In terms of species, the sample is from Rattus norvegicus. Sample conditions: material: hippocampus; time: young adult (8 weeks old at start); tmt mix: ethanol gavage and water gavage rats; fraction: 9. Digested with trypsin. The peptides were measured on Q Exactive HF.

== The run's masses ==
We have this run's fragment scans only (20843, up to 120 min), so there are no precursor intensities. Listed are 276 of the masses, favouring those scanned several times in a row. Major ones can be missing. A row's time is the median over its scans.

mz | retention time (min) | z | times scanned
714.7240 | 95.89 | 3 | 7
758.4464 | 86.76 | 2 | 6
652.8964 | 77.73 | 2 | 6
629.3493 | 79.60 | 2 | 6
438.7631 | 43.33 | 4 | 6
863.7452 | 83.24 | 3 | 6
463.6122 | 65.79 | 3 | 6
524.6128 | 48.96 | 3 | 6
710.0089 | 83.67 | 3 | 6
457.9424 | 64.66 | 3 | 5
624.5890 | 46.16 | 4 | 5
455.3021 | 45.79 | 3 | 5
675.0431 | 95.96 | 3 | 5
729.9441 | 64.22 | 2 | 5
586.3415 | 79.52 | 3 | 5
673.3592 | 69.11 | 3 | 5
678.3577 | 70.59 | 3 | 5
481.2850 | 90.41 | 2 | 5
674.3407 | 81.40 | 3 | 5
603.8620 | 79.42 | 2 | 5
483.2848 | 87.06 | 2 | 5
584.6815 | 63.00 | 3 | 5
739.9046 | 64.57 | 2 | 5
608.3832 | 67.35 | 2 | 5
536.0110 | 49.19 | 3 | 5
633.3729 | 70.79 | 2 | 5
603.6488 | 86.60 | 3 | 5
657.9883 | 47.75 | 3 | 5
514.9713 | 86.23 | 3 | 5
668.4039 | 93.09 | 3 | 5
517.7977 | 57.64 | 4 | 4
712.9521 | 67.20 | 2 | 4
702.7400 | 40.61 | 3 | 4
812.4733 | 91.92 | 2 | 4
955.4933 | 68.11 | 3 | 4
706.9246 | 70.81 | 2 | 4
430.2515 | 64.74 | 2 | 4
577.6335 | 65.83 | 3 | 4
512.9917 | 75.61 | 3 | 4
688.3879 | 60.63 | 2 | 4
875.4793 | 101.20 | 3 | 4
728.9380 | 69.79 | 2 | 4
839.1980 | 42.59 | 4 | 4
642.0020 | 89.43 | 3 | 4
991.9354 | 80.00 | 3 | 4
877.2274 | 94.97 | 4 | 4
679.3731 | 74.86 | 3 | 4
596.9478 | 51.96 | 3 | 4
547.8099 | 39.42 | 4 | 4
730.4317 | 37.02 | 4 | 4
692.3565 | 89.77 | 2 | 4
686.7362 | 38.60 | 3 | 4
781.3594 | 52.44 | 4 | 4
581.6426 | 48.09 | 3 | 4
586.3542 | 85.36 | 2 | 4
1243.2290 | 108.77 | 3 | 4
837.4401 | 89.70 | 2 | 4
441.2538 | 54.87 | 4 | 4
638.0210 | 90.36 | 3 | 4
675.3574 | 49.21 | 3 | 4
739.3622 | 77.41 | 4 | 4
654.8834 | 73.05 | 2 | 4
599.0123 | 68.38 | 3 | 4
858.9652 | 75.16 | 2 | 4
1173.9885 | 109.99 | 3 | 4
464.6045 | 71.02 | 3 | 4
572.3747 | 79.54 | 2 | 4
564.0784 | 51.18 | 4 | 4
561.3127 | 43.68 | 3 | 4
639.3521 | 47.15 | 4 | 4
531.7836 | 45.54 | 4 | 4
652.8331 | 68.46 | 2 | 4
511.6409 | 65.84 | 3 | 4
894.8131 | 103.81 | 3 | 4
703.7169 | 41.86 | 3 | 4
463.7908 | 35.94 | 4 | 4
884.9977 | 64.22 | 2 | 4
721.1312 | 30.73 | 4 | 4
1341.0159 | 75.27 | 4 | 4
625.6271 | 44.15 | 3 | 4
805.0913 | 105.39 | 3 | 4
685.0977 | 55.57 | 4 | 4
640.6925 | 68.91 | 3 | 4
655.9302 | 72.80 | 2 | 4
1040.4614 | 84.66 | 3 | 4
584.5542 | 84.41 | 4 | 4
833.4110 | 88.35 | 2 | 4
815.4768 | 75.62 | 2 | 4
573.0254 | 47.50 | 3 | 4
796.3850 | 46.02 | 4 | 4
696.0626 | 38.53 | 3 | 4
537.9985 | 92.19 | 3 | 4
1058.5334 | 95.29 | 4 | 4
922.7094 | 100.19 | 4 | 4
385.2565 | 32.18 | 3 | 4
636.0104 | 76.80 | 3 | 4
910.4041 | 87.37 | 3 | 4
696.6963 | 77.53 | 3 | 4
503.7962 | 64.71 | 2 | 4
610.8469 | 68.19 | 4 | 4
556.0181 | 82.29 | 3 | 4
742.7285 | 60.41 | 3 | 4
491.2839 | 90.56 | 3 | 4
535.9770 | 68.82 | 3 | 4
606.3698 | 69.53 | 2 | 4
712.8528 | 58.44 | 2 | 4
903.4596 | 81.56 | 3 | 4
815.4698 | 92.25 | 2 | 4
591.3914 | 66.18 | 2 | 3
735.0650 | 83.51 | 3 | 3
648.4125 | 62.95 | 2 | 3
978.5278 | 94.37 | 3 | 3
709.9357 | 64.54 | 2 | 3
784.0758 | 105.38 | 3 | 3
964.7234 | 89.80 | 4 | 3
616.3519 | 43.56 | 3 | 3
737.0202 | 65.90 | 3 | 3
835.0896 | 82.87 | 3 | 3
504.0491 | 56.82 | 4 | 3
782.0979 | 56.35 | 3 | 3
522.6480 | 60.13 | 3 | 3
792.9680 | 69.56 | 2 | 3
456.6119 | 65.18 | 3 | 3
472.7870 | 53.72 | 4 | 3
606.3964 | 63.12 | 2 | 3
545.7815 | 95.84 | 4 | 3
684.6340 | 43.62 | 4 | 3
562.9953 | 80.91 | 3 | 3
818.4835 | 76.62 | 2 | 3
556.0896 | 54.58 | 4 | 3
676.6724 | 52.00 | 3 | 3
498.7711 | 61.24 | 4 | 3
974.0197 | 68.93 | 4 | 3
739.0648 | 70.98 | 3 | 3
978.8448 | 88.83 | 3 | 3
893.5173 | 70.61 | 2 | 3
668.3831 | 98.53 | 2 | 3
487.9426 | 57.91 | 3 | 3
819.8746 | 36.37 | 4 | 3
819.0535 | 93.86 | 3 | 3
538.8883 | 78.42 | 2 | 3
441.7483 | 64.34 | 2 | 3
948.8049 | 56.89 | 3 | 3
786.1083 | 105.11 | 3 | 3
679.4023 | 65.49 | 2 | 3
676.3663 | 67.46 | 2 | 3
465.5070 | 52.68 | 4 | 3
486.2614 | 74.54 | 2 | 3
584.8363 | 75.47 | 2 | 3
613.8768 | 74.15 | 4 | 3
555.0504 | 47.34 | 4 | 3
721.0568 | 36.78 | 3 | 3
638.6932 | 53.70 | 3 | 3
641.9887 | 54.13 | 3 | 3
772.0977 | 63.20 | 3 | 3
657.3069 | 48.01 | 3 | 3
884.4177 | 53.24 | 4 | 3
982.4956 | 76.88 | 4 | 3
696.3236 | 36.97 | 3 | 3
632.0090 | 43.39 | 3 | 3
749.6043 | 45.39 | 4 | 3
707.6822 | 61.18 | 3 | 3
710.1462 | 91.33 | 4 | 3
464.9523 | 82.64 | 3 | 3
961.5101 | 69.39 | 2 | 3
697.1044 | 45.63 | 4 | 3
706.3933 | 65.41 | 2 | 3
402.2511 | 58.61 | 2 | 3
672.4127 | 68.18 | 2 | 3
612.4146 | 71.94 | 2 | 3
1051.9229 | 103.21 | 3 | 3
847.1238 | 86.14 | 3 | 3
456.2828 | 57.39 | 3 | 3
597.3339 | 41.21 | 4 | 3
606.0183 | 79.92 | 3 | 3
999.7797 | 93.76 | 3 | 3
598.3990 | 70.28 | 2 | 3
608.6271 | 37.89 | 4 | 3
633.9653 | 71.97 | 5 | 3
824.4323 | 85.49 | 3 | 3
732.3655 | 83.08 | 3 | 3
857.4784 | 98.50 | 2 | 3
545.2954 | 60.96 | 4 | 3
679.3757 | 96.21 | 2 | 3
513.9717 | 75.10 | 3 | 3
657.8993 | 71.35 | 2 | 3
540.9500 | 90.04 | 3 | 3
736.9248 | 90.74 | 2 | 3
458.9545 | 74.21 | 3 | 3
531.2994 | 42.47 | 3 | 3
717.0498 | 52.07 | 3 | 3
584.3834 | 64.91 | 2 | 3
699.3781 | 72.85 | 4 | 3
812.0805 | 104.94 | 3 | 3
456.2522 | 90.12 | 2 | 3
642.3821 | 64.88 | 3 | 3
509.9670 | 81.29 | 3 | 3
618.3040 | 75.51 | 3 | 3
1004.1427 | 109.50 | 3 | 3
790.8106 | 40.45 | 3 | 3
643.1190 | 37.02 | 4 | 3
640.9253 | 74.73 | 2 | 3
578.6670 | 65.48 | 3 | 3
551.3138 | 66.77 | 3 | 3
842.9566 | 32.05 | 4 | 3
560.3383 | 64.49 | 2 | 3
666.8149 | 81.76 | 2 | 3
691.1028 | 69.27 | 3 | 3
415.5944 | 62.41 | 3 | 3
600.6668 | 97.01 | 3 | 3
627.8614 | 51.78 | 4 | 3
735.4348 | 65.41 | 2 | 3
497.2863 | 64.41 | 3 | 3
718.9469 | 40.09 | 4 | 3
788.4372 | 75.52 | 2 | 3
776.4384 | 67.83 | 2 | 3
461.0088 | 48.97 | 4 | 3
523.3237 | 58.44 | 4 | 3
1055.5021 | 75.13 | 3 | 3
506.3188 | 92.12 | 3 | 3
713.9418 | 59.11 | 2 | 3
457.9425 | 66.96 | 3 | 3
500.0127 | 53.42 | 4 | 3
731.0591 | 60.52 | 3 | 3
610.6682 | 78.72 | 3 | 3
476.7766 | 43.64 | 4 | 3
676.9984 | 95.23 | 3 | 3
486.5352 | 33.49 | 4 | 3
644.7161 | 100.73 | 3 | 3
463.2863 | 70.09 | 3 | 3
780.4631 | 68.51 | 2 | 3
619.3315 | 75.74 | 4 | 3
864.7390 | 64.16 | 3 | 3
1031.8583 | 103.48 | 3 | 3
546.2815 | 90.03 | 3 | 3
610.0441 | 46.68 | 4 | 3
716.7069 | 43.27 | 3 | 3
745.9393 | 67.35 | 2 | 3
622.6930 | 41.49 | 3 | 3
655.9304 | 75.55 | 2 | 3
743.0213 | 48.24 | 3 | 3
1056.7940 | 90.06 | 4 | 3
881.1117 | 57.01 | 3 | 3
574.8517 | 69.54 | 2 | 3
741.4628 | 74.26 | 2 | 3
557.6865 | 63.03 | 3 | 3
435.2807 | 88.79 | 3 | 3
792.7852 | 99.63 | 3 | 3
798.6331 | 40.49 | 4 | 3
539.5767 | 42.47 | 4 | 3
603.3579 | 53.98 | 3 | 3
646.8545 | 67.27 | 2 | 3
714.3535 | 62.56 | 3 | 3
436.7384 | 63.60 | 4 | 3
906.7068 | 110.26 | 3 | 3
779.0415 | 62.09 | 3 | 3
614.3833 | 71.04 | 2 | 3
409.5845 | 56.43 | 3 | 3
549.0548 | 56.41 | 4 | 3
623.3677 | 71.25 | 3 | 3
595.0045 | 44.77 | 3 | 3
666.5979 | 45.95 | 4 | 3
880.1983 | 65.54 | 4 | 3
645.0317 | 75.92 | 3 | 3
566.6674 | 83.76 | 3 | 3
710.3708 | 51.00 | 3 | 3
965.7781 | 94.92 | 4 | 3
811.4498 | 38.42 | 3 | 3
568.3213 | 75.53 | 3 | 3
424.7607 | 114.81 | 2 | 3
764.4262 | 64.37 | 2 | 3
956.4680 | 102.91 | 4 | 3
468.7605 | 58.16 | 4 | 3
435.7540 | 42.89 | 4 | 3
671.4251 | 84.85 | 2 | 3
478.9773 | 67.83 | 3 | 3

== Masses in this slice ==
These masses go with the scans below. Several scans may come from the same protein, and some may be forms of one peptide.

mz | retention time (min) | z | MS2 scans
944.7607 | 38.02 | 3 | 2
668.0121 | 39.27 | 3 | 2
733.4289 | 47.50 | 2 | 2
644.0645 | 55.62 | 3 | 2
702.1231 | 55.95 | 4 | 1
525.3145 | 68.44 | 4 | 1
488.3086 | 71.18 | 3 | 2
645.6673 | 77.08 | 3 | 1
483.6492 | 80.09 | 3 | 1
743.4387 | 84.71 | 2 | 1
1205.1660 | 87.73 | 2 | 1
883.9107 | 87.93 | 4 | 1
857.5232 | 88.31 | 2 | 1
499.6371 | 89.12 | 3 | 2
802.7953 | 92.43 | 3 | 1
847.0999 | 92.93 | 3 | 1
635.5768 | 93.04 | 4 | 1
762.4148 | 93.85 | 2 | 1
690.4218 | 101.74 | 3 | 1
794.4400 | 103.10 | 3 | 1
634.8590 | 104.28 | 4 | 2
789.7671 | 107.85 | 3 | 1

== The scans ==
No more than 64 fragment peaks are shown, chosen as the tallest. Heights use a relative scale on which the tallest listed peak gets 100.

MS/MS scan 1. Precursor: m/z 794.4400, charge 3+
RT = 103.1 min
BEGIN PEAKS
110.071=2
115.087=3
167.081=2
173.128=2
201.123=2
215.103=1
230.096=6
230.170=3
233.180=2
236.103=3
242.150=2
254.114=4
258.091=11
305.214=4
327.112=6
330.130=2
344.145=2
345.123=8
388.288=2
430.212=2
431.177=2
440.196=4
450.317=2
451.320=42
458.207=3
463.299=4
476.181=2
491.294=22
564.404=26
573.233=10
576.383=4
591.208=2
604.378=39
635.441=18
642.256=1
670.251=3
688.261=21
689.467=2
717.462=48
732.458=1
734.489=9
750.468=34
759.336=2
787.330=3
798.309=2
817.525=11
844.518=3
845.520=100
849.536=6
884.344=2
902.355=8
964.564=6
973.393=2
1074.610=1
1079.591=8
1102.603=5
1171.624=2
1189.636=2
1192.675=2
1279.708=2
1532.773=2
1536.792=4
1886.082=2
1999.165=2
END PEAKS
Fragment ions:
- y1+ +K[TMTpro], 451.320
- y2+ +L, 564.404
- y3+ +A, 635.441
- y4+ +D, 750.468
- y5+ +V, 849.536
- y6+ +D, 964.564
- y7+ +D, 1079.591
- y8+ +L, 1192.675
- y9+ +S, 1279.708
- y11+ +PC[Carbamidomethyl], 1536.792
- b1+ +[TMTpro]-W, 491.294
- b2+ +I, 604.378
- b3+ +L, 717.462
- b4+ +Q, 845.520
- b6+ +PC[Carbamidomethyl], 1102.603
- b7+ +S, 1189.636
- b10+ +LDD, 1532.773
- y4-H2O+, 732.458
- b7-H2O+, 1171.624
- a1+, 463.299
- a2+, 576.383
- a3+, 689.467
- a4+, 817.525
- a6+, 1074.610
- int(SL-CO), 173.128
- int(SL), 201.123
- int(DV), 215.103
- int(PC[Carbamidomethyl]-CO), 230.096
- int(LQ), 242.150
- int(PC[Carbamidomethyl]), 258.091
- int(PC[Carbamidomethyl]S-H2O), 327.112
- int(DDV), 330.130
- int(LDD), 344.145
- int(PC[Carbamidomethyl]S), 345.123
- int(SLDD), 431.177
- int(PC[Carbamidomethyl]SL), 458.207
- int(C[Carbamidomethyl]SLD), 476.181
- int(PC[Carbamidomethyl]SLD), 573.233
- int(PC[Carbamidomethyl]SLDD), 688.261
- whole tag, 305.214
Best match: [TMTpro]-WILQPC[Carbamidomethyl]SLDDVDALK[TMTpro] [almost certain, 99%]

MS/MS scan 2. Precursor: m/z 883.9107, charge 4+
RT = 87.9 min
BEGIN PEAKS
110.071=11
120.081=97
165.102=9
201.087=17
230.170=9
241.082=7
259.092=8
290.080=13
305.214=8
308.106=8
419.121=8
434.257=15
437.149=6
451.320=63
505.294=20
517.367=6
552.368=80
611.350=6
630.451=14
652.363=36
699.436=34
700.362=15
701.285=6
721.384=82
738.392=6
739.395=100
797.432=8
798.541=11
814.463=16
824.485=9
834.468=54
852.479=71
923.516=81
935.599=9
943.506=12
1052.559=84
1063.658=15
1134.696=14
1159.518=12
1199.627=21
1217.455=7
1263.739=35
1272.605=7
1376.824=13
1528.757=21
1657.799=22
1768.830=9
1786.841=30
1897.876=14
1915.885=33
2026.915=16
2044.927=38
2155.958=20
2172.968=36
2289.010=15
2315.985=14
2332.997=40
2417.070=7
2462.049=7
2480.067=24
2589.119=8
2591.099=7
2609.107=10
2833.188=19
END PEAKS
Fragment ions:
- y1+ +K[TMTpro], 451.320
- y2+ +T, 552.368
- y3+ +F, 699.436
- y4+ +D, 814.463
- y5+ +E, 943.506
- y9++, 700.362
- y10+ +E, 1528.757
- y11+ +E, 1657.799
- y12+ +E, 1786.841
- y13+ +E, 1915.885
- y14+ +E, 2044.927
- b1+ +[TMTpro]-E, 434.257
- b2+ +A, 505.294
- b3+ +F, 652.363
- b4+ +S, 739.395
- b5+ +L, 852.479
- b6+ +A, 923.516
- b7+ +E, 1052.559
- b8+ +F, 1199.627
- y4-NH3+, 797.432
- y12-H2O+, 1768.830
- y13-H2O+, 1897.876
- y14-H2O+, 2026.915
- y15-H2O+, 2155.958
- y16-H2O+, 2315.985
- b4-H2O+, 721.384
- b5-H2O+, 834.468
- a5+, 824.485
- int(AE), 201.087
- int(EE-H2O), 241.082
- int(EE), 259.092
- int(C[Carbamidomethyl]E), 290.080
- int(FC[Carbamidomethyl]), 308.106
- int(C[Carbamidomethyl]EE), 419.121
- int(EFC[Carbamidomethyl]), 437.149
- immonium F, 120.081
- whole tag, 305.214
Best match: [TMTpro]-EAFSLAEFC[Carbamidomethyl]EEEEEERQGDEDFTK[TMTpro] [almost certain, 99%]

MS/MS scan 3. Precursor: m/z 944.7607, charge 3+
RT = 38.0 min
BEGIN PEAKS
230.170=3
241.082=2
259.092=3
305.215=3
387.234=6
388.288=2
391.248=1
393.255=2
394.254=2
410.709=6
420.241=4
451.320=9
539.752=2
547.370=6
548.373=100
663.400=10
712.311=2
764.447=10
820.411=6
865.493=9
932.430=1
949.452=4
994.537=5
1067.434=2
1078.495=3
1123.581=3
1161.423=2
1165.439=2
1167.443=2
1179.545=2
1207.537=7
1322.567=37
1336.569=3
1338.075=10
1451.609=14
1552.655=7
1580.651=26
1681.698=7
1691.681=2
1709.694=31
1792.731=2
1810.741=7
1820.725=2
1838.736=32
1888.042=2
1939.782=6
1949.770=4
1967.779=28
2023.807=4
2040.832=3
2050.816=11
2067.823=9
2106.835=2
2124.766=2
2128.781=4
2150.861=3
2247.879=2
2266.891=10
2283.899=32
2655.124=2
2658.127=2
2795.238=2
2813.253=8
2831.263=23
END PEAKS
Fragment ions:
- y1+ +K[TMTpro], 451.320
- y2+ +P, 548.373
- y3+ +D, 663.400
- y4+ +T, 764.447
- y5+ +T, 865.493
- y6+ +E, 994.537
- y7+ +E, 1123.581
- b1+ +[TMTpro]-D, 420.241
- b4+ +RED, 820.411
- b4++, 410.709
- b5+ +E, 949.452
- b6+ +E, 1078.495
- b6++, 539.752
- b7+ +E, 1207.537
- b8+ +D, 1322.567
- b9+ +E, 1451.609
- b10+ +E, 1580.651
- b11+ +E, 1709.694
- b12+ +E, 1838.736
- b13+ +E, 1967.779
- b5-NH3+, 932.430
- b11-H2O+, 1691.681
- b12-H2O+, 1820.725
- b13-H2O+, 1949.770
- b14-H2O+, 2050.816
- b16-H2O+, 2266.891
- a7+, 1179.545
- a10+, 1552.655
- a11+, 1681.698
- a12+, 1810.741
- a13+, 1939.782
- int(EE-H2O), 241.082
- int(EE), 259.092
- whole tag, 305.215
Best match: [TMTpro]-DREDEEEDEEEEETTDPK[TMTpro] [almost certain, 99%]

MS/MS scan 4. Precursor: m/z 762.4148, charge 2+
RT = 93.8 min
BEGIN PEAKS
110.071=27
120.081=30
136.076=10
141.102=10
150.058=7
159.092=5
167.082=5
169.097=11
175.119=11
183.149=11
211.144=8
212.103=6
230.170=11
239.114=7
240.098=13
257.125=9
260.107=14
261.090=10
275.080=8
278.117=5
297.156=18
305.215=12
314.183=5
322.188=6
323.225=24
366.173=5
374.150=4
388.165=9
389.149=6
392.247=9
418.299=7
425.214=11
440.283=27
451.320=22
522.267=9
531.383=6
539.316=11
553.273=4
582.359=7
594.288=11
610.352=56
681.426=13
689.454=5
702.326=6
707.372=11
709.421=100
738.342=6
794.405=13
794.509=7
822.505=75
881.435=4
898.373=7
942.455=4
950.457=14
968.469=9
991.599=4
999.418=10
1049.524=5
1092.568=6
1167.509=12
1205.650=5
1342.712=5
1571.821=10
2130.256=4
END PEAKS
Fragment ions:
- y1+ +M, 150.058
- y2+ +Q, 278.117
- y6+, 702.326
- b1+ +[TMTpro]-S, 392.247
- b2+ +F, 539.316
- b3+ +A, 610.352
- b4+ +V, 709.421
- b5+ +L, 822.505
- y2-H2O+, 260.107
- y2-NH3+, 261.090
- y3-H2O+, 388.165
- y3-NH3+, 389.149
- a3+, 582.359
- a4+, 681.426
- a5+, 794.509
- int(PA-CO), 141.102
- int(PA), 169.097
- int(LP-CO), 183.149
- int(LP), 211.144
- int(QQ), 257.125
- int(PAQ), 297.156
- int(PAQQ), 425.214
- int(PAQQQ), 553.273
- immonium F, 120.081
- whole tag, 305.215
Best match: [TMTpro]-SFAVLPAQQQM [almost certain, 99%]

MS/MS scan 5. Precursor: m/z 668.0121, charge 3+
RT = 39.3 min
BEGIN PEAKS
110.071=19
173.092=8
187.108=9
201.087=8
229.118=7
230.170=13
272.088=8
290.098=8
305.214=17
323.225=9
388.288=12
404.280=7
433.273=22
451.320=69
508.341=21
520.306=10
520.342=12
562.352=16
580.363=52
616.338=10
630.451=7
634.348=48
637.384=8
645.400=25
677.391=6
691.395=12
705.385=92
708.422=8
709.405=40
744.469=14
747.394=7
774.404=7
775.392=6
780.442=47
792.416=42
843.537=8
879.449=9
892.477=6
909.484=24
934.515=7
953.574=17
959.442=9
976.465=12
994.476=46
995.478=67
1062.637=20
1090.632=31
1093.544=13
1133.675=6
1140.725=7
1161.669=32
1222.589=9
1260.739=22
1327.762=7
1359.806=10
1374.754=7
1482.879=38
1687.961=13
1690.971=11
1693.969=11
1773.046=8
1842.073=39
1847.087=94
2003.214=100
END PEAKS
Fragment ions:
- y1+ +K[TMTpro], 451.320
- y2+ +E, 580.363
- y3+ +E, 709.405
- y4+ +A, 780.442
- y5+ +E, 909.484
- b1+ +[TMTpro]-Q, 433.273
- b2+ +S, 520.306
- b3+ +N, 634.348
- b4+ +A, 705.385
- b5+ +S, 792.416
- b6+ +S, 879.449
- b7+ +D, 994.476
- b8+ +V, 1093.544
- b9+ +E, 1222.589
- y2-H2O+, 562.352
- y3-H2O+, 691.395
- b3-H2O+, 616.338
- b5-H2O+, 774.404
- b5-NH3+, 775.392
- b7-H2O+, 976.465
- a4+, 677.391
- int(EA-CO), 173.092
- int(EA), 201.087
- int(VE), 229.118
- int(SSD-H2O), 272.088
- int(SSD), 290.098
- whole tag, 305.214
Best match: [TMTpro]-QSNASSDVEAEEK[TMTpro] [almost certain, 99%]

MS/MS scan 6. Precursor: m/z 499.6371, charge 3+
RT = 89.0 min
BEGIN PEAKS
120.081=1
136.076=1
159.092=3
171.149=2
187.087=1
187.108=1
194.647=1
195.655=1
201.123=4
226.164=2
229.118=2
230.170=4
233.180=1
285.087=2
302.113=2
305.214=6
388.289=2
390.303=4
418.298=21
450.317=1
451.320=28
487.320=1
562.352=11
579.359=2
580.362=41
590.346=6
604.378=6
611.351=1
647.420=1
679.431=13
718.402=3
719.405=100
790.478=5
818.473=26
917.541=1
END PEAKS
Fragment ions:
- y1+ +K[TMTpro], 451.320
- y1++, 226.164
- y2+ +E, 580.362
- y3+ +V, 679.431
- b1+ +[TMTpro]-I, 418.298
- b2+ +W, 604.378
- b3+ +D, 719.405
- b4+ +V, 818.473
- b5+ +V, 917.541
- y2-H2O+, 562.352
- a1+, 390.303
- a4+, 790.478
- int(VE-CO), 201.123
- int(VE), 229.118
- int(WD), 302.113
- immonium W, 159.092
- whole tag, 305.214
Best match: [TMTpro]-IWDVVEK[TMTpro] [almost certain, 99%]

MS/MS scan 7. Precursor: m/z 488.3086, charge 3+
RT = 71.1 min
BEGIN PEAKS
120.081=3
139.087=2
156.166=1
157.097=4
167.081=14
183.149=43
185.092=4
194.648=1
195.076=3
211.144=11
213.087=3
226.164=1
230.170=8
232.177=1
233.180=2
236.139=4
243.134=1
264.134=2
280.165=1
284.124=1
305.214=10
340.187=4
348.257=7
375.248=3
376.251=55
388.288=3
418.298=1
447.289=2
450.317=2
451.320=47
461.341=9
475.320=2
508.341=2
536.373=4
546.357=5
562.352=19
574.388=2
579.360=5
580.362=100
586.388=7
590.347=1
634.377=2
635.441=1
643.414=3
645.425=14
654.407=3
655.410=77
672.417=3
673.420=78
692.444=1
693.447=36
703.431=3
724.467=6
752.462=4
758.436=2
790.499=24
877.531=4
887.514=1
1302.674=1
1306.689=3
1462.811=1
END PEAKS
Fragment ions:
- y1+ +K[TMTpro], 451.320
- y1++, 226.164
- y2+ +E, 580.362
- y3+ +I, 693.447
- y4+ +P, 790.499
- y5+ +S, 877.531
- b1+ +[TMTpro]-A, 376.251
- b3+ +LP, 586.388
- b4+ +S, 673.420
- y2-H2O+, 562.352
- b4-H2O+, 655.410
- b5-H2O+, 752.462
- a1+, 348.257
- a2+, 461.341
- a4+, 645.425
- int(PS-CO), 157.097
- int(PS-H2O), 167.081
- int(LP-CO), 183.149
- int(PS), 185.092
- int(LP), 211.144
- int(IE), 243.134
- int(PIE), 340.187
- whole tag, 305.214
Best match: [TMTpro]-ALPSPIEK[TMTpro] [almost certain, 99%]

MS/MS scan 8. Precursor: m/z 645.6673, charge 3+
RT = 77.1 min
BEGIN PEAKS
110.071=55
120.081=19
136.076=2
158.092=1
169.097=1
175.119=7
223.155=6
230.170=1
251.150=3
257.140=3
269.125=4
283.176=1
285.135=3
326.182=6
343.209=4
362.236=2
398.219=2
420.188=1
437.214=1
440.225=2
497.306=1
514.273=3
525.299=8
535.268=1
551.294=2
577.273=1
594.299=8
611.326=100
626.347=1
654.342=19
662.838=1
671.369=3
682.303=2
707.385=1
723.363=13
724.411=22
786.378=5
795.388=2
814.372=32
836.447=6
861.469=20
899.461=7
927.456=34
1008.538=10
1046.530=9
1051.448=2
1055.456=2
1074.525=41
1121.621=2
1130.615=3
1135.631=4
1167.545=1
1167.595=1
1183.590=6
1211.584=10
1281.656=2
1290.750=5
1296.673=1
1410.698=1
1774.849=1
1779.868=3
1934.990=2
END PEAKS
Fragment ions:
- y1+ +R, 175.119
- y3+ +PA, 343.209
- y5+ +GN, 514.273
- y6+ +P, 611.326
- y7+ +I, 724.411
- y8+ +H, 861.469
- y9+ +F, 1008.538
- y10+ +L, 1121.621
- y11+ +C[Carbamidomethyl], 1281.656
- y12+ +E, 1410.698
- b1+ +[TMTpro]-G, 362.236
- b2+ +Y, 525.299
- b3+ +E, 654.342
- b4+ +C[Carbamidomethyl], 814.372
- b5+ +L, 927.456
- b6+ +F, 1074.525
- b7+ +H, 1211.584
- b8++ +I, 662.838
- y1-NH3+, 158.092
- y3-NH3+, 326.182
- y4-NH3+, 440.225
- y6-NH3+, 594.299
- y7-NH3+, 707.385
- a2+, 497.306
- a3+, 626.347
- a4+, 786.378
- a5+, 899.461
- a6+, 1046.530
- a7+, 1183.590
- parent+, 1934.990
- int(PA), 169.097
- int(HI-CO), 223.155
- int(HI), 251.150
- int(FH-CO), 257.140
- int(PGN), 269.125
- int(FH), 285.135
- int(LFH), 398.219
- int(PGNPA), 437.214
- immonium H, 110.071
- immonium F, 120.081
- immonium Y, 136.076
Best match: [TMTpro]-GYEC[Carbamidomethyl]LFHIPGNPAR [almost certain, 99%]

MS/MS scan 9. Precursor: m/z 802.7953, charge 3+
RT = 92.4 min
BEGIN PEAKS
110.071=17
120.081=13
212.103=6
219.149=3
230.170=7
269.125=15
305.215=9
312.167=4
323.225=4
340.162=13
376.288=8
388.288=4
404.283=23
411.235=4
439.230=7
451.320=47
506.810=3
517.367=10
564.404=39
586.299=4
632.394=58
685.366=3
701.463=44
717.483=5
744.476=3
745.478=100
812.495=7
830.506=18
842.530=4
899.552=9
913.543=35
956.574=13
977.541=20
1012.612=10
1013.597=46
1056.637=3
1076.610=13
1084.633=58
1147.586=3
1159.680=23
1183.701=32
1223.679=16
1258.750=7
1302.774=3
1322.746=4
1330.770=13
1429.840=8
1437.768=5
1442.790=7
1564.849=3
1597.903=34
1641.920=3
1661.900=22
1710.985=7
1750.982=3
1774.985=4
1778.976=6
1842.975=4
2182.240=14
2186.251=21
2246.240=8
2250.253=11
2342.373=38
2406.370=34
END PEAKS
Fragment ions:
- y1+ +K[TMTpro], 451.320
- y2+ +L, 564.404
- y3+ +H, 701.463
- y4+ +E, 830.506
- y5+ +M[Oxidation], 977.541
- y6+ +V, 1076.610
- y7+ +F, 1223.679
- y8+ +V, 1322.746
- y12+, 1564.849
- y13+ +P, 1661.900
- y14+ +L, 1774.985
- b1+ +[TMTpro]-V, 404.283
- b2+ +I, 517.367
- b3+ +D, 632.394
- b4+ +L, 745.478
- b5+ +P, 842.530
- b6+ +G, 899.552
- b7+ +G, 956.574
- b8+ +G, 1013.597
- b9+ +A, 1084.633
- b10+ +V, 1183.701
- b11+ +F, 1330.770
- b12+ +V, 1429.840
- b15+ +M[Oxidation]EH, 1842.975
- y4-H2O+, 812.495
- y5-CH4SO+, 913.543
- y6-CH4SO+, 1012.612
- y7-CH4SO+, 1159.680
- y8-CH4SO+, 1258.750
- y13-CH4SO+, 1597.903
- y14-CH4SO+, 1710.985
- b14-CH4SO+, 1641.920
- b15-CH4SO+, 1778.976
- a1+, 376.288
- a4+, 717.483
- a9+, 1056.637
- a11+, 1302.774
- parent+, 2406.370
- int(PGG), 212.103
- int(PGGG), 269.125
- int(PGGGA), 340.162
- int(PGGGAV), 439.230
- immonium H, 110.071
- immonium F, 120.081
- whole tag, 305.215
Best match: [TMTpro]-VIDLPGGGAVFVM[Oxidation]EHLK[TMTpro] [almost certain, 99%]

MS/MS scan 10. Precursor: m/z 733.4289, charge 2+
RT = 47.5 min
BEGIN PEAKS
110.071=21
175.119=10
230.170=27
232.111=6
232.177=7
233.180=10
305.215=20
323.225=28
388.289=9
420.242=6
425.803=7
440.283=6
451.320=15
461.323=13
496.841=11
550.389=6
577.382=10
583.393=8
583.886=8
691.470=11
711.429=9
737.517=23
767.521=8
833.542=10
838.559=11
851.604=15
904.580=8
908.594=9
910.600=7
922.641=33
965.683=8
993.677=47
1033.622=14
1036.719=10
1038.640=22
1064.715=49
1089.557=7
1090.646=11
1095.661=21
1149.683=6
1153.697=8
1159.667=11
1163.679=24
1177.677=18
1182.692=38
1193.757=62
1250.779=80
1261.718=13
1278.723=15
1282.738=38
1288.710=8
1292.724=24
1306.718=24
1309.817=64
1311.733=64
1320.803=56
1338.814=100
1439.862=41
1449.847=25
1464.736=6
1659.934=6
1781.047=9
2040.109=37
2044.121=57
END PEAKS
Fragment ions: none
Best match: unidentified

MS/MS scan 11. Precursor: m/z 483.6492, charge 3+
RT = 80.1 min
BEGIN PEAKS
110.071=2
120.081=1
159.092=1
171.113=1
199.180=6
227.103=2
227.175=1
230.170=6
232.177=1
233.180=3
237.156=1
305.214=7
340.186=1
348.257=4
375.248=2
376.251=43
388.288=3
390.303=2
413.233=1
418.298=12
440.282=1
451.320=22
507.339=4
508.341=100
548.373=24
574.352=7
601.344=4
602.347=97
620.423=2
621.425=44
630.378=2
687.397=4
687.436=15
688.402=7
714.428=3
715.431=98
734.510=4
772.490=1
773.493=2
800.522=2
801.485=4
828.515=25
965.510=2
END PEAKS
Fragment ions:
- y1+ +K[TMTpro], 451.320
- y2+ +G, 508.341
- y3+ +I, 621.425
- y4+ +I, 734.510
- b1+ +[TMTpro]-A, 376.251
- b3+ +PE, 602.347
- b4+ +I, 715.431
- b5+ +I, 828.515
- a1+, 348.257
- a3+, 574.352
- a4+, 687.436
- a5+, 800.522
- int(IG), 171.113
- int(II-CO), 199.180
- int(PE), 227.103
- int(II), 227.175
- int(PEI), 340.186
- whole tag, 305.214
Best match: [TMTpro]-APEIIIGK[TMTpro] [highly likely, 90%]; or [TMTpro]-APELLLGK[TMTpro] [less likely, 10%]

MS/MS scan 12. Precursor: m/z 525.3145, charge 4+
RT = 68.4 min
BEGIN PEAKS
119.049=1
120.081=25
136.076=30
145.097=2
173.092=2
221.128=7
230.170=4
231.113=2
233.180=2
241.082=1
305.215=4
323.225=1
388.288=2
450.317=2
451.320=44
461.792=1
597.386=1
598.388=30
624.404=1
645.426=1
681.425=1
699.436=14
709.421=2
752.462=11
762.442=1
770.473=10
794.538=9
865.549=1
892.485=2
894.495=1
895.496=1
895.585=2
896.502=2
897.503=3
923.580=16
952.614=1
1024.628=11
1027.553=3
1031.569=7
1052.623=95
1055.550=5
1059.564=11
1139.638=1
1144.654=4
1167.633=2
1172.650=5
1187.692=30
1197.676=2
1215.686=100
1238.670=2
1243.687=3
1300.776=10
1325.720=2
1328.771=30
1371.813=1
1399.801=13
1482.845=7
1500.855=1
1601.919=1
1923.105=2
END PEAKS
Fragment ions:
- y1+ +K[TMTpro], 451.320
- y2+ +F, 598.388
- y3+ +T, 699.436
- y4+ +A, 770.473
- b2+ +[TMTpro]-GK[TMTpro], 794.538
- b3+ +E, 923.580
- b4+ +E, 1052.623
- b5+ +Y, 1215.686
- b6+ +I, 1328.771
- b7+ +A, 1399.801
- b8+ +T, 1500.855
- y3-H2O+, 681.425
- y4-H2O+, 752.462
- y5-H2O+, 865.549
- b5-H2O+, 1197.676
- b8-H2O+, 1482.845
- a3+, 895.585
- a4+, 1024.628
- a5+, 1187.692
- a6+, 1300.776
- a7+, 1371.813
- int(AT-CO), 145.097
- int(AT), 173.092
- immonium F, 120.081
- immonium Y, 136.076
- whole tag, 305.215
Best match: [TMTpro]-GK[TMTpro]EEYIATFK[TMTpro] [almost certain, 99%]

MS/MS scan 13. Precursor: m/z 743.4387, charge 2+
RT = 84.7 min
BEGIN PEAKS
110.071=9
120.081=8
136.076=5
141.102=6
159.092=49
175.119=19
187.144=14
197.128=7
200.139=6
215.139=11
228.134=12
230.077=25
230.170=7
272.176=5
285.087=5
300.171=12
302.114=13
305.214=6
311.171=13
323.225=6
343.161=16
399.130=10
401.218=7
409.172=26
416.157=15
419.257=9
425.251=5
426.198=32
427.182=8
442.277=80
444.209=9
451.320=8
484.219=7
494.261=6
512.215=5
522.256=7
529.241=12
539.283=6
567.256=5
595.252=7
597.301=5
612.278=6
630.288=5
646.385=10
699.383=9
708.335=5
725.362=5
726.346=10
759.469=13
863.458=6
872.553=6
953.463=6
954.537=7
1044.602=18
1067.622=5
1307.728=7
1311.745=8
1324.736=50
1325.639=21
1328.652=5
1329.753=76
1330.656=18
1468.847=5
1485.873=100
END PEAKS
Fragment ions:
- y1+ +R, 175.119
- y4+ +GPL, 442.277
- y9+, 954.537
- y10+ +I, 1067.622
- b1+ +[TMTpro]-N, 419.257
- b3+ +IN, 646.385
- b4+ +L, 759.469
- b5+ +L, 872.553
- b7+ +GD, 1044.602
- y4-NH3+, 425.251
- y6-NH3+, 597.301
- parent+, 1485.873
- int(GDG), 230.077
- int(LGDG), 343.161
- whole tag, 305.214
Best match: [TMTpro]-NINLLGDGPLR [almost certain, 99%]

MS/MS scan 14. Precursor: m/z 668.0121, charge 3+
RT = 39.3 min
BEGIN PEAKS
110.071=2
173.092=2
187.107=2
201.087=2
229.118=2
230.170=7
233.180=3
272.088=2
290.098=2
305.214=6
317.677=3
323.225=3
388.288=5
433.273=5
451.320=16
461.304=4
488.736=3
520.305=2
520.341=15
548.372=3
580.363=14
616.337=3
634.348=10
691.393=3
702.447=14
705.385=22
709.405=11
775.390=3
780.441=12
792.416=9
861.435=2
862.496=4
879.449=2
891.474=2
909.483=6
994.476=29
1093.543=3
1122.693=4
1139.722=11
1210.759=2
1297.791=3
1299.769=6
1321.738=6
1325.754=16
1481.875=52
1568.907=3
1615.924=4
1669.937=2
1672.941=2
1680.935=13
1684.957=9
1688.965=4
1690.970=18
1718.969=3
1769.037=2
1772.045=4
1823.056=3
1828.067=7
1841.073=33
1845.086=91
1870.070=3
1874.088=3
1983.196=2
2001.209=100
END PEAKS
Same precursor as scan 5 and at about the same time. The peaks in common include that scan's b6+, b7+, b8+, y1+, y2+, y3+, y4+ and y5+.
Fragment ions:
- y1+ +K[TMTpro], 451.320
- y2+ +E, 580.363
- y3+ +E, 709.405
- y4+ +A, 780.441
- y5+ +E, 909.483
- b1+ +[TMTpro]-Q, 433.273
- b2+ +S, 520.305
- b3+ +N, 634.348
- b4+ +A, 705.385
- b5+ +S, 792.416
- b6+ +S, 879.449
- b7+ +D, 994.476
- b8+ +V, 1093.543
- y3-H2O+, 691.393
- y5-H2O+, 891.474
- b3-H2O+, 616.337
- b5-NH3+, 775.390
- b6-H2O+, 861.435
- int(SSD-H2O), 272.088
- int(SSD), 290.098
- whole tag, 305.214
Best match: [TMTpro]-QSNASSDVEAEEK[TMTpro] [almost certain, 99%]

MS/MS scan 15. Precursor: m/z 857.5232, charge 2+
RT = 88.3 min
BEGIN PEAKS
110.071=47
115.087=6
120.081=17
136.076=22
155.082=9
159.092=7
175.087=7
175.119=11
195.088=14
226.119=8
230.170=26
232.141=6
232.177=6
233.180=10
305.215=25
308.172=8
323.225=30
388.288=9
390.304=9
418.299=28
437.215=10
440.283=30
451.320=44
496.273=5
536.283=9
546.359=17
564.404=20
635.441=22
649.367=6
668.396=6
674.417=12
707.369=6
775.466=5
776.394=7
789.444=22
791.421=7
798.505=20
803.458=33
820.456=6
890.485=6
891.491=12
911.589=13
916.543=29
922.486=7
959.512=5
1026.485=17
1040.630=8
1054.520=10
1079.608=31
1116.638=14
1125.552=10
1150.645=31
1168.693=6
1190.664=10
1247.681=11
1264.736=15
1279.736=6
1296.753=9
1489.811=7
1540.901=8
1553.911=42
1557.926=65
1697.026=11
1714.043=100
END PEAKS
Fragment ions:
- y1+ +K[TMTpro], 451.320
- y2+ +L, 564.404
- y3+ +A, 635.441
- y4+ +Y, 798.505
- y5+ +L, 911.589
- y6+ +E, 1040.630
- y7+ +Q, 1168.693
- y8+ +Q, 1296.753
- b1+ +[TMTpro]-L, 418.299
- b2+ +Q, 546.359
- b3+ +Q, 674.417
- b4+ +E, 803.458
- b5+ +L, 916.543
- b6+ +Y, 1079.608
- b7+ +A, 1150.645
- a1+, 390.304
- a4+, 775.466
- parent+, 1714.043
- immonium Y, 136.076
- whole tag, 305.215
Best match: [TMTpro]-LQQELYALK[TMTpro] [almost certain, 99%]

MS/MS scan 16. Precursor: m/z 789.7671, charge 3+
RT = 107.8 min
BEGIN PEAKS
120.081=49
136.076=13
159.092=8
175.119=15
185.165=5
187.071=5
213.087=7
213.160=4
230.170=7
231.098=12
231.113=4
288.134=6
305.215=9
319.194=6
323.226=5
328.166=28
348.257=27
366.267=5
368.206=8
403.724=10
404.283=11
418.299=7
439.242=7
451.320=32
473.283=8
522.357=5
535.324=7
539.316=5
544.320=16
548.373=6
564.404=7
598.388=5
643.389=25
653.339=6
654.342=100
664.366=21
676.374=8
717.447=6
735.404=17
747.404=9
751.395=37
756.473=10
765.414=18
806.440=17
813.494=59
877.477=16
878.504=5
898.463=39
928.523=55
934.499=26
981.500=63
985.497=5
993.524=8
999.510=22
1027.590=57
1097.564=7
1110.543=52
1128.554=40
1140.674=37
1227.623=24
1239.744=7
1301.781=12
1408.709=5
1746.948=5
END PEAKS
Fragment ions:
- y1+ +R, 175.119
- y4+ +NAL, 473.283
- y5+ +A, 544.320
- y6+ +V, 643.389
- y7+ +I, 756.473
- y8+ +G, 813.494
- y9+ +D, 928.523
- y10+ +V, 1027.590
- y11+ +I, 1140.674
- y12+ +V, 1239.744
- b2+ +[TMTpro]-SF, 539.316
- b3+ +D, 654.342
- b4+ +P, 751.395
- b5+ +F, 898.463
- b6+ +T, 999.510
- b7+ +E, 1128.554
- b8+ +V, 1227.623
- b6-H2O+, 981.500
- b7-H2O+, 1110.543
- int(VI-CO), 185.165
- int(DP), 213.087
- int(VI), 213.160
- int(TE), 231.098
- immonium F, 120.081
- whole tag, 305.215
Best match: [TMTpro]-SFDPFTEVIVDGIVANALR [almost certain, 99%]

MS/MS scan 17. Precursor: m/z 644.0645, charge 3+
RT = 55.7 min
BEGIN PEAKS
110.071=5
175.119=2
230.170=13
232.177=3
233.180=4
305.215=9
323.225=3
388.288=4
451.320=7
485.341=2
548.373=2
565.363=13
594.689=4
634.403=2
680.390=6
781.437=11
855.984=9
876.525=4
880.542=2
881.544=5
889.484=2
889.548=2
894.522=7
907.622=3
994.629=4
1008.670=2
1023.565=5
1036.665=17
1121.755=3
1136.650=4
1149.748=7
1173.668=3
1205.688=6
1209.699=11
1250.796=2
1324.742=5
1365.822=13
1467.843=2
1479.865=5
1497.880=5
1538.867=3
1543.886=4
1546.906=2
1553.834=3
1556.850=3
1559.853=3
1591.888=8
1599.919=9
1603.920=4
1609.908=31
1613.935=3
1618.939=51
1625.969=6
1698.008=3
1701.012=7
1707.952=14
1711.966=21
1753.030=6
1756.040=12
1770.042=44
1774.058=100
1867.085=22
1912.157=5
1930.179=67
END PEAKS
Fragment ions:
- y1+ +K[TMTpro], 451.320
- y2+ +N, 565.363
- y3+ +D, 680.390
- y4+ +T, 781.437
- y5+ +I, 894.522
- y6+ +E, 1023.565
- y7+ +L, 1136.650
- b3+ +[TMTpro]-GK[TMTpro]L, 907.622
- b4+ +E, 1036.665
- b5+ +I, 1149.748
- b6+ +T, 1250.796
- b7+ +D, 1365.822
- b8+ +N, 1479.865
- a4+, 1008.670
- a5+, 1121.755
- parent+, 1930.179
- whole tag, 305.215
Best match: [TMTpro]-GK[TMTpro]LEITDNK[TMTpro] [almost certain, 99%]

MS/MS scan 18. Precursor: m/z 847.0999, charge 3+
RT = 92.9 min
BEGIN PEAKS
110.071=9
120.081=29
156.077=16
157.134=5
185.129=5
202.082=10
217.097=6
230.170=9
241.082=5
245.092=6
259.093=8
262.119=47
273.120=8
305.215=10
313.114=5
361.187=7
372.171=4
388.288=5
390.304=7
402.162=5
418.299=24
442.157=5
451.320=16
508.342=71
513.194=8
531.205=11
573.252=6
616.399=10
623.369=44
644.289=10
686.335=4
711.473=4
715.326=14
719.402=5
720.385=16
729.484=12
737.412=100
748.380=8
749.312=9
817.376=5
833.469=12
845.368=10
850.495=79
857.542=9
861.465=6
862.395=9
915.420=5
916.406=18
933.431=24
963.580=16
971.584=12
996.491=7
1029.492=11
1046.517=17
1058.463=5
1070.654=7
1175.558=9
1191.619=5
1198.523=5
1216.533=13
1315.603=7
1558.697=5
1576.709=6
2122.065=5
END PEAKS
Fragment ions:
- y1+ +K[TMTpro], 451.320
- y2+ +G, 508.342
- y3+ +D, 623.369
- y4+ +N, 737.412
- y5+ +I, 850.495
- y6+ +I, 963.580
- b2+ +FN, 262.119
- b3+ +V, 361.187
- b7+, 749.312
- b8+ +I, 862.395
- b9+ +A, 933.431
- b10+ +I, 1046.517
- b11+ +E, 1175.558
- b15+, 1576.709
- y4-H2O+, 719.402
- y4-NH3+, 720.385
- y5-NH3+, 833.469
- b2-NH3+, 245.092
- b8-NH3+, 845.368
- b9-H2O+, 915.420
- b9-NH3+, 916.406
- b10-NH3+, 1029.492
- b15-H2O+, 1558.697
- int(IA-CO), 157.134
- int(IA), 185.129
- int(SN), 202.082
- int(EE-H2O), 241.082
- int(EE), 259.093
- int(SNA), 273.120
- int(ESNA), 402.162
- immonium F, 120.081
- whole tag, 305.215
Best match: FNVGTDDIAIEESNAIINDGK[TMTpro] [almost certain, 99%]

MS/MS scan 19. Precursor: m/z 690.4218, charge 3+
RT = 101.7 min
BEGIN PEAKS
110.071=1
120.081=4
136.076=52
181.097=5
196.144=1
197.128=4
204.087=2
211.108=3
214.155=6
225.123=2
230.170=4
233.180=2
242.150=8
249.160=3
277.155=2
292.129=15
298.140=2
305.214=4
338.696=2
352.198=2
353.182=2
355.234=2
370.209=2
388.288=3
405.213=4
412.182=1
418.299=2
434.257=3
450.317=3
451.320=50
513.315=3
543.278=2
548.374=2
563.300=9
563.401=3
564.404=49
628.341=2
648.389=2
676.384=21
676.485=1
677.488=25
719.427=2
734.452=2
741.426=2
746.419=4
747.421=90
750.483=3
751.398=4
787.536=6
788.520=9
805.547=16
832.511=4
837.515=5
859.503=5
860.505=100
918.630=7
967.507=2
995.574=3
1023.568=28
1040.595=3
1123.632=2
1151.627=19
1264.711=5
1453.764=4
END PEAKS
Fragment ions:
- y1+ +K[TMTpro], 451.320
- y2+ +L, 564.404
- y3+ +L, 677.488
- y4+ +Q, 805.547
- y5+ +I, 918.630
- b1+ +[TMTpro]-E, 434.257
- b2+ +E, 563.300
- b3+ +L, 676.384
- b4+ +A, 747.421
- b5+ +L, 860.505
- b6+ +Y, 1023.568
- b7+ +Q, 1151.627
- b8+ +I, 1264.711
- y4-H2O+, 787.536
- y4-NH3+, 788.520
- a3+, 648.389
- a4+, 719.427
- a5+, 832.511
- a6+, 995.574
- a7+, 1123.632
- int(QI-CO), 214.155
- int(QI), 242.150
- int(LY-CO), 249.160
- int(LY), 277.155
- int(YQ), 292.129
- int(IQL), 355.234
- int(QIQ), 370.209
- int(LYQ), 405.213
- immonium Y, 136.076
- whole tag, 305.214
Best match: [TMTpro]-EELALYQIQLLK[TMTpro] [almost certain, 99%]

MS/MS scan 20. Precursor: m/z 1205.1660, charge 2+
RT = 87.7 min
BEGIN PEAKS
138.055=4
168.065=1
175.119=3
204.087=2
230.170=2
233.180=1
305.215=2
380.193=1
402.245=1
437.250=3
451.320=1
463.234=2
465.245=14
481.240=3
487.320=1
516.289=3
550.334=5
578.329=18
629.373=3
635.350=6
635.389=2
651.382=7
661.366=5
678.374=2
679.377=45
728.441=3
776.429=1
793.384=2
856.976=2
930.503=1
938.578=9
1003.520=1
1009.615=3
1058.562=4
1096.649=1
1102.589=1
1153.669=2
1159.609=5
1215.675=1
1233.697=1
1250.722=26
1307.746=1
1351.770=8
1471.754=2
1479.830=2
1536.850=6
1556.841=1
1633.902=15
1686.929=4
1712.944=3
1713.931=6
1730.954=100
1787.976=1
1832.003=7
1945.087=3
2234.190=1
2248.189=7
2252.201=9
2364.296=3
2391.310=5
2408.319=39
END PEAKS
Fragment ions:
- y1+ +R, 175.119
- y3+ +IN, 402.245
- y4+ +N, 516.289
- y5+ +I, 629.373
- y6+ +V, 728.441
- y8+ +PI, 938.578
- y9+ +A, 1009.615
- y10+ +S, 1096.649
- y11+ +G, 1153.669
- y12+ +P, 1250.722
- y13+ +T, 1351.770
- y14+ +Q, 1479.830
- y15+ +G, 1536.850
- y16+ +P, 1633.902
- y17+ +P, 1730.954
- y18+ +T, 1832.003
- y19+ +L, 1945.087
- b1+ +[TMTpro]-C[Carbamidomethyl], 465.245
- b2+ +L, 578.329
- b3+ +T, 679.377
- b4+ +P, 776.429
- b6+ +PG, 930.503
- b7+ +Q, 1058.562
- b8+ +T, 1159.609
- b12+, 1471.754
- y12-NH3+, 1233.697
- y17-H2O+, 1712.944
- y17-NH3+, 1713.931
- y17-H2O++, 856.976
- b3-H2O+, 661.366
- a1+, 437.250
- a2+, 550.334
- a3+, 651.382
- int(PPGQ), 380.193
- int(PPGQT), 481.240
- whole tag, 305.215
Best match: [TMTpro]-C[Carbamidomethyl]LTPPGQTPGSAPIVININR [almost certain, 99%]

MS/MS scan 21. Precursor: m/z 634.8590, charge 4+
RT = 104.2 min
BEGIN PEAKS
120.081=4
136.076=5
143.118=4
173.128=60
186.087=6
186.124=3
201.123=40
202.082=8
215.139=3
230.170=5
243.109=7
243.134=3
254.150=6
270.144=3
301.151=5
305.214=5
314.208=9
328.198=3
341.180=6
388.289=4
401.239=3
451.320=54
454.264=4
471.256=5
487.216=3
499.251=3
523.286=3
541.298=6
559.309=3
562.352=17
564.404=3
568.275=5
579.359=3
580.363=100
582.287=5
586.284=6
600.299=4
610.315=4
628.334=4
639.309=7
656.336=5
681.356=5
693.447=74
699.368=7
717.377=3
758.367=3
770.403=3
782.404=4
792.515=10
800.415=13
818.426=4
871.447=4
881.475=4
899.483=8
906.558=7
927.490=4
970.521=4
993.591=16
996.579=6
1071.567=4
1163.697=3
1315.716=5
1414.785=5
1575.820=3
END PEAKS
Fragment ions:
- y1+ +K[TMTpro], 451.320
- y2+ +E, 580.363
- y3+ +I, 693.447
- y4+ +V, 792.515
- y5+ +N, 906.558
- y6+ +S, 993.591
- y8+ +GI, 1163.697
- b2+ +SL, 201.123
- b3+ +L, 314.208
- b4+ +S, 401.239
- b6+ +SA, 559.309
- b8+ +SA, 717.377
- b9+ +T, 818.426
- y2-H2O+, 562.352
- b6-H2O+, 541.298
- b7-H2O+, 628.334
- b8-H2O+, 699.368
- b9-H2O+, 800.415
- b10-H2O+, 899.483
- b11-H2O+, 970.521
- b12-H2O+, 1071.567
- a2+, 173.128
- int(GQ), 186.087
- int(SN), 202.082
- int(IE-CO), 215.139
- int(GQG), 243.109
- int(IE), 243.134
- int(SNV), 301.151
- whole tag, 305.214
Best match: SLLSSASATVATVGQGISNVIEK[TMTpro] [almost certain, 99%]

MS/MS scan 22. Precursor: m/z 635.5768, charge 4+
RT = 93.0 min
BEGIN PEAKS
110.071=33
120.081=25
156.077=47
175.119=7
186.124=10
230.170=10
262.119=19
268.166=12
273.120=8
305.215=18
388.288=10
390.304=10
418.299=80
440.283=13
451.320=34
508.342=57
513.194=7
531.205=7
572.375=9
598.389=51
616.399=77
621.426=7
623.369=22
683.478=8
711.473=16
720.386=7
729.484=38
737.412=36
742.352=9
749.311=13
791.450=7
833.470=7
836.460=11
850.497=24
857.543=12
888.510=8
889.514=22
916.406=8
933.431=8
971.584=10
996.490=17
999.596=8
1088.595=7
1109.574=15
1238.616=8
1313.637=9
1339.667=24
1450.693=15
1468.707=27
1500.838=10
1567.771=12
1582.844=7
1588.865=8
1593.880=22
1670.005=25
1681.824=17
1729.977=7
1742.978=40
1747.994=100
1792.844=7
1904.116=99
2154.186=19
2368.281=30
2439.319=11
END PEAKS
Same neutral mass as scan 18, at another charge and at about the same time. The peaks in common include scan 18's b2+, b7+, b9+, y1+, y2+, y3+, y4+ and y5+.
Fragment ions:
- y1+ +K[TMTpro], 451.320
- y2+ +G, 508.342
- y3+ +D, 623.369
- y4+ +N, 737.412
- y5+ +I, 850.497
- b2+ +FN, 262.119
- b7+, 749.311
- b9+ +IA, 933.431
- y4-NH3+, 720.386
- y5-NH3+, 833.470
- y12-H2O+, 1588.865
- b9-NH3+, 916.406
- immonium F, 120.081
- whole tag, 305.215
Best match: FNVGTDDIAIEESNAIINDGK[TMTpro] [highly likely, 90%]

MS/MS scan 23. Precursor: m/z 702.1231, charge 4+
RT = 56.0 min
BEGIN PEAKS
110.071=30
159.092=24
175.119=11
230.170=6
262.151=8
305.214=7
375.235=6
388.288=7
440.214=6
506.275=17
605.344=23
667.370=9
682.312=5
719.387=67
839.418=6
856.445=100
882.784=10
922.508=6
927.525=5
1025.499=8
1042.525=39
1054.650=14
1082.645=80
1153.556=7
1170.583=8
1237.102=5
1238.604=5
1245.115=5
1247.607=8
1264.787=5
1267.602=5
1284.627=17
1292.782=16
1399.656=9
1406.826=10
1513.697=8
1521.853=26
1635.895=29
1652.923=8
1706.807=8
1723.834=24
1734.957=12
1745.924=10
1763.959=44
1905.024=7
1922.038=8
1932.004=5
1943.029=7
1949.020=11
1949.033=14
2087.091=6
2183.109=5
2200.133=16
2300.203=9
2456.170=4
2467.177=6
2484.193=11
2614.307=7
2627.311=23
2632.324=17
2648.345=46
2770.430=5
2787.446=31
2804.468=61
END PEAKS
Fragment ions:
- y1+ +R, 175.119
- y2+ +S, 262.151
- y3+ +I, 375.235
- y4+ +M, 506.275
- y5+ +V, 605.344
- y6+ +N, 719.387
- y7+ +H, 856.445
- y8+ +W, 1042.525
- y9+ +Q, 1170.583
- y10+ +N, 1284.627
- y11+ +D, 1399.656
- y12+ +N, 1513.697
- y14+ +PL, 1723.834
- b5+, 1082.645
- b7+ +PL, 1292.782
- b8+ +N, 1406.826
- b9+ +D, 1521.853
- b10+ +N, 1635.895
- b11+ +Q, 1763.959
- b13+ +WH, 2087.091
- b15+ +NV, 2300.203
- y7-NH3+, 839.418
- y8-NH3+, 1025.499
- y9-NH3+, 1153.556
- y10-NH3+, 1267.602
- y14-NH3+, 1706.807
- b14-H2O+, 2183.109
- a5+, 1054.650
- a7+, 1264.787
- int(PLND), 440.214
- int(PLNDNQ), 682.312
- immonium H, 110.071
- immonium W, 159.092
- whole tag, 305.214
Best match: [TMTpro]-GSSNK[TMTpro]PLNDNQWHNVMISR [almost certain, 99%]

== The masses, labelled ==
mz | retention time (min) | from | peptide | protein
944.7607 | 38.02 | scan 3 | [TMTpro]-DREDEEEDEEEEETTDPK[TMTpro] | Plcb3
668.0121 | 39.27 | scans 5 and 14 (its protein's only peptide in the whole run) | [TMTpro]-QSNASSDVEAEEK[TMTpro] | Psip1 (rests on one peptide)
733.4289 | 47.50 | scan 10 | unknown | -
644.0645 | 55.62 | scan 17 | [TMTpro]-GK[TMTpro]LEITDNK[TMTpro] | Prp4k
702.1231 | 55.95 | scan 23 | [TMTpro]-GSSNK[TMTpro]PLNDNQWHNVMISR | Nrxn1
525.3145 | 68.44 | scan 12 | [TMTpro]-GK[TMTpro]EEYIATFK[TMTpro] | Nrxn1
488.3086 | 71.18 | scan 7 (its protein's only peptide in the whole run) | [TMTpro]-ALPSPIEK[TMTpro] | Igh-1a (rests on one peptide)
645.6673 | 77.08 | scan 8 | [TMTpro]-GYEC[Carbamidomethyl]LFHIPGNPAR | Plxna1
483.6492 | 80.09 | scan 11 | [TMTpro]-APEIIIGK[TMTpro] | Prp4k
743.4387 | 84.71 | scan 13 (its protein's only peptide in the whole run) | [TMTpro]-NINLLGDGPLR | Pelp1 (rests on one peptide)
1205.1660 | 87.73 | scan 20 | [TMTpro]-C[Carbamidomethyl]LTPPGQTPGSAPIVININR | Plxna1
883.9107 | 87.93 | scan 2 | [TMTpro]-EAFSLAEFC[Carbamidomethyl]EEEEEERQGDEDFTK[TMTpro] | Fam114a2
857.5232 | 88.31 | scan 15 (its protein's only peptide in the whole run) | [TMTpro]-LQQELYALK[TMTpro] | Akap9 (rests on one peptide)
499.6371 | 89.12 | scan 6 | [TMTpro]-IWDVVEK[TMTpro] | C3
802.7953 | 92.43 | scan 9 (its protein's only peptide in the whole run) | [TMTpro]-VIDLPGGGAVFVM[Oxidation]EHLK[TMTpro] | Fn3k (rests on one peptide)
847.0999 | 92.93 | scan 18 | FNVGTDDIAIEESNAIINDGK[TMTpro] | Nrxn1
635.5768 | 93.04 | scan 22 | FNVGTDDIAIEESNAIINDGK[TMTpro] | Nrxn1
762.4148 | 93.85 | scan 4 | [TMTpro]-SFAVLPAQQQM | Gsdme
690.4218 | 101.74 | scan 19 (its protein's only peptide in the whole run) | [TMTpro]-EELALYQIQLLK[TMTpro] | Coasy (rests on one peptide)
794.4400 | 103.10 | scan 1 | [TMTpro]-WILQPC[Carbamidomethyl]SLDDVDALK[TMTpro] | Arl15
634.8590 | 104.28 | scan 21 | SLLSSASATVATVGQGISNVIEK[TMTpro] | Fam114a2
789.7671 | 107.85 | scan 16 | [TMTpro]-SFDPFTEVIVDGIVANALR | Plcb3

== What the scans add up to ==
- Scans 2 and 21: 2 peptides of Family with sequence similarity 114, member A2 (Fam114a2, A0ABK0LAK6). These scans cover residues 90-112 and 286-309 of its 499 residues.
- Scans 3 and 16: 2 peptides of 1-phosphatidylinositol 4,5-bisphosphate phosphodiesterase beta-3 (Plcb3, Q99JE6). These scans cover residues 553-570 and 710-728 of its 1234 residues.
- Scans 8 and 20: 2 peptides of Plexin-A1 (Plxna1, A0A8I6AGW9). These scans cover residues 840-853 and 1112-1131 of its 1995 residues.
- Scans 11 and 17: 2 peptides of Serine/threonine-protein kinase PRP4 homolog (Prp4k, Q5RKH1). These scans cover residues 170-178 and 857-864 of its 1007 residues.
- Scans 12, 18, 22 and 23: 3 peptides of Neurexin-1 (Nrxn1, Q63372). These scans cover residues 294-303, 1000-1018 and 1214-1234 of its 1530 residues.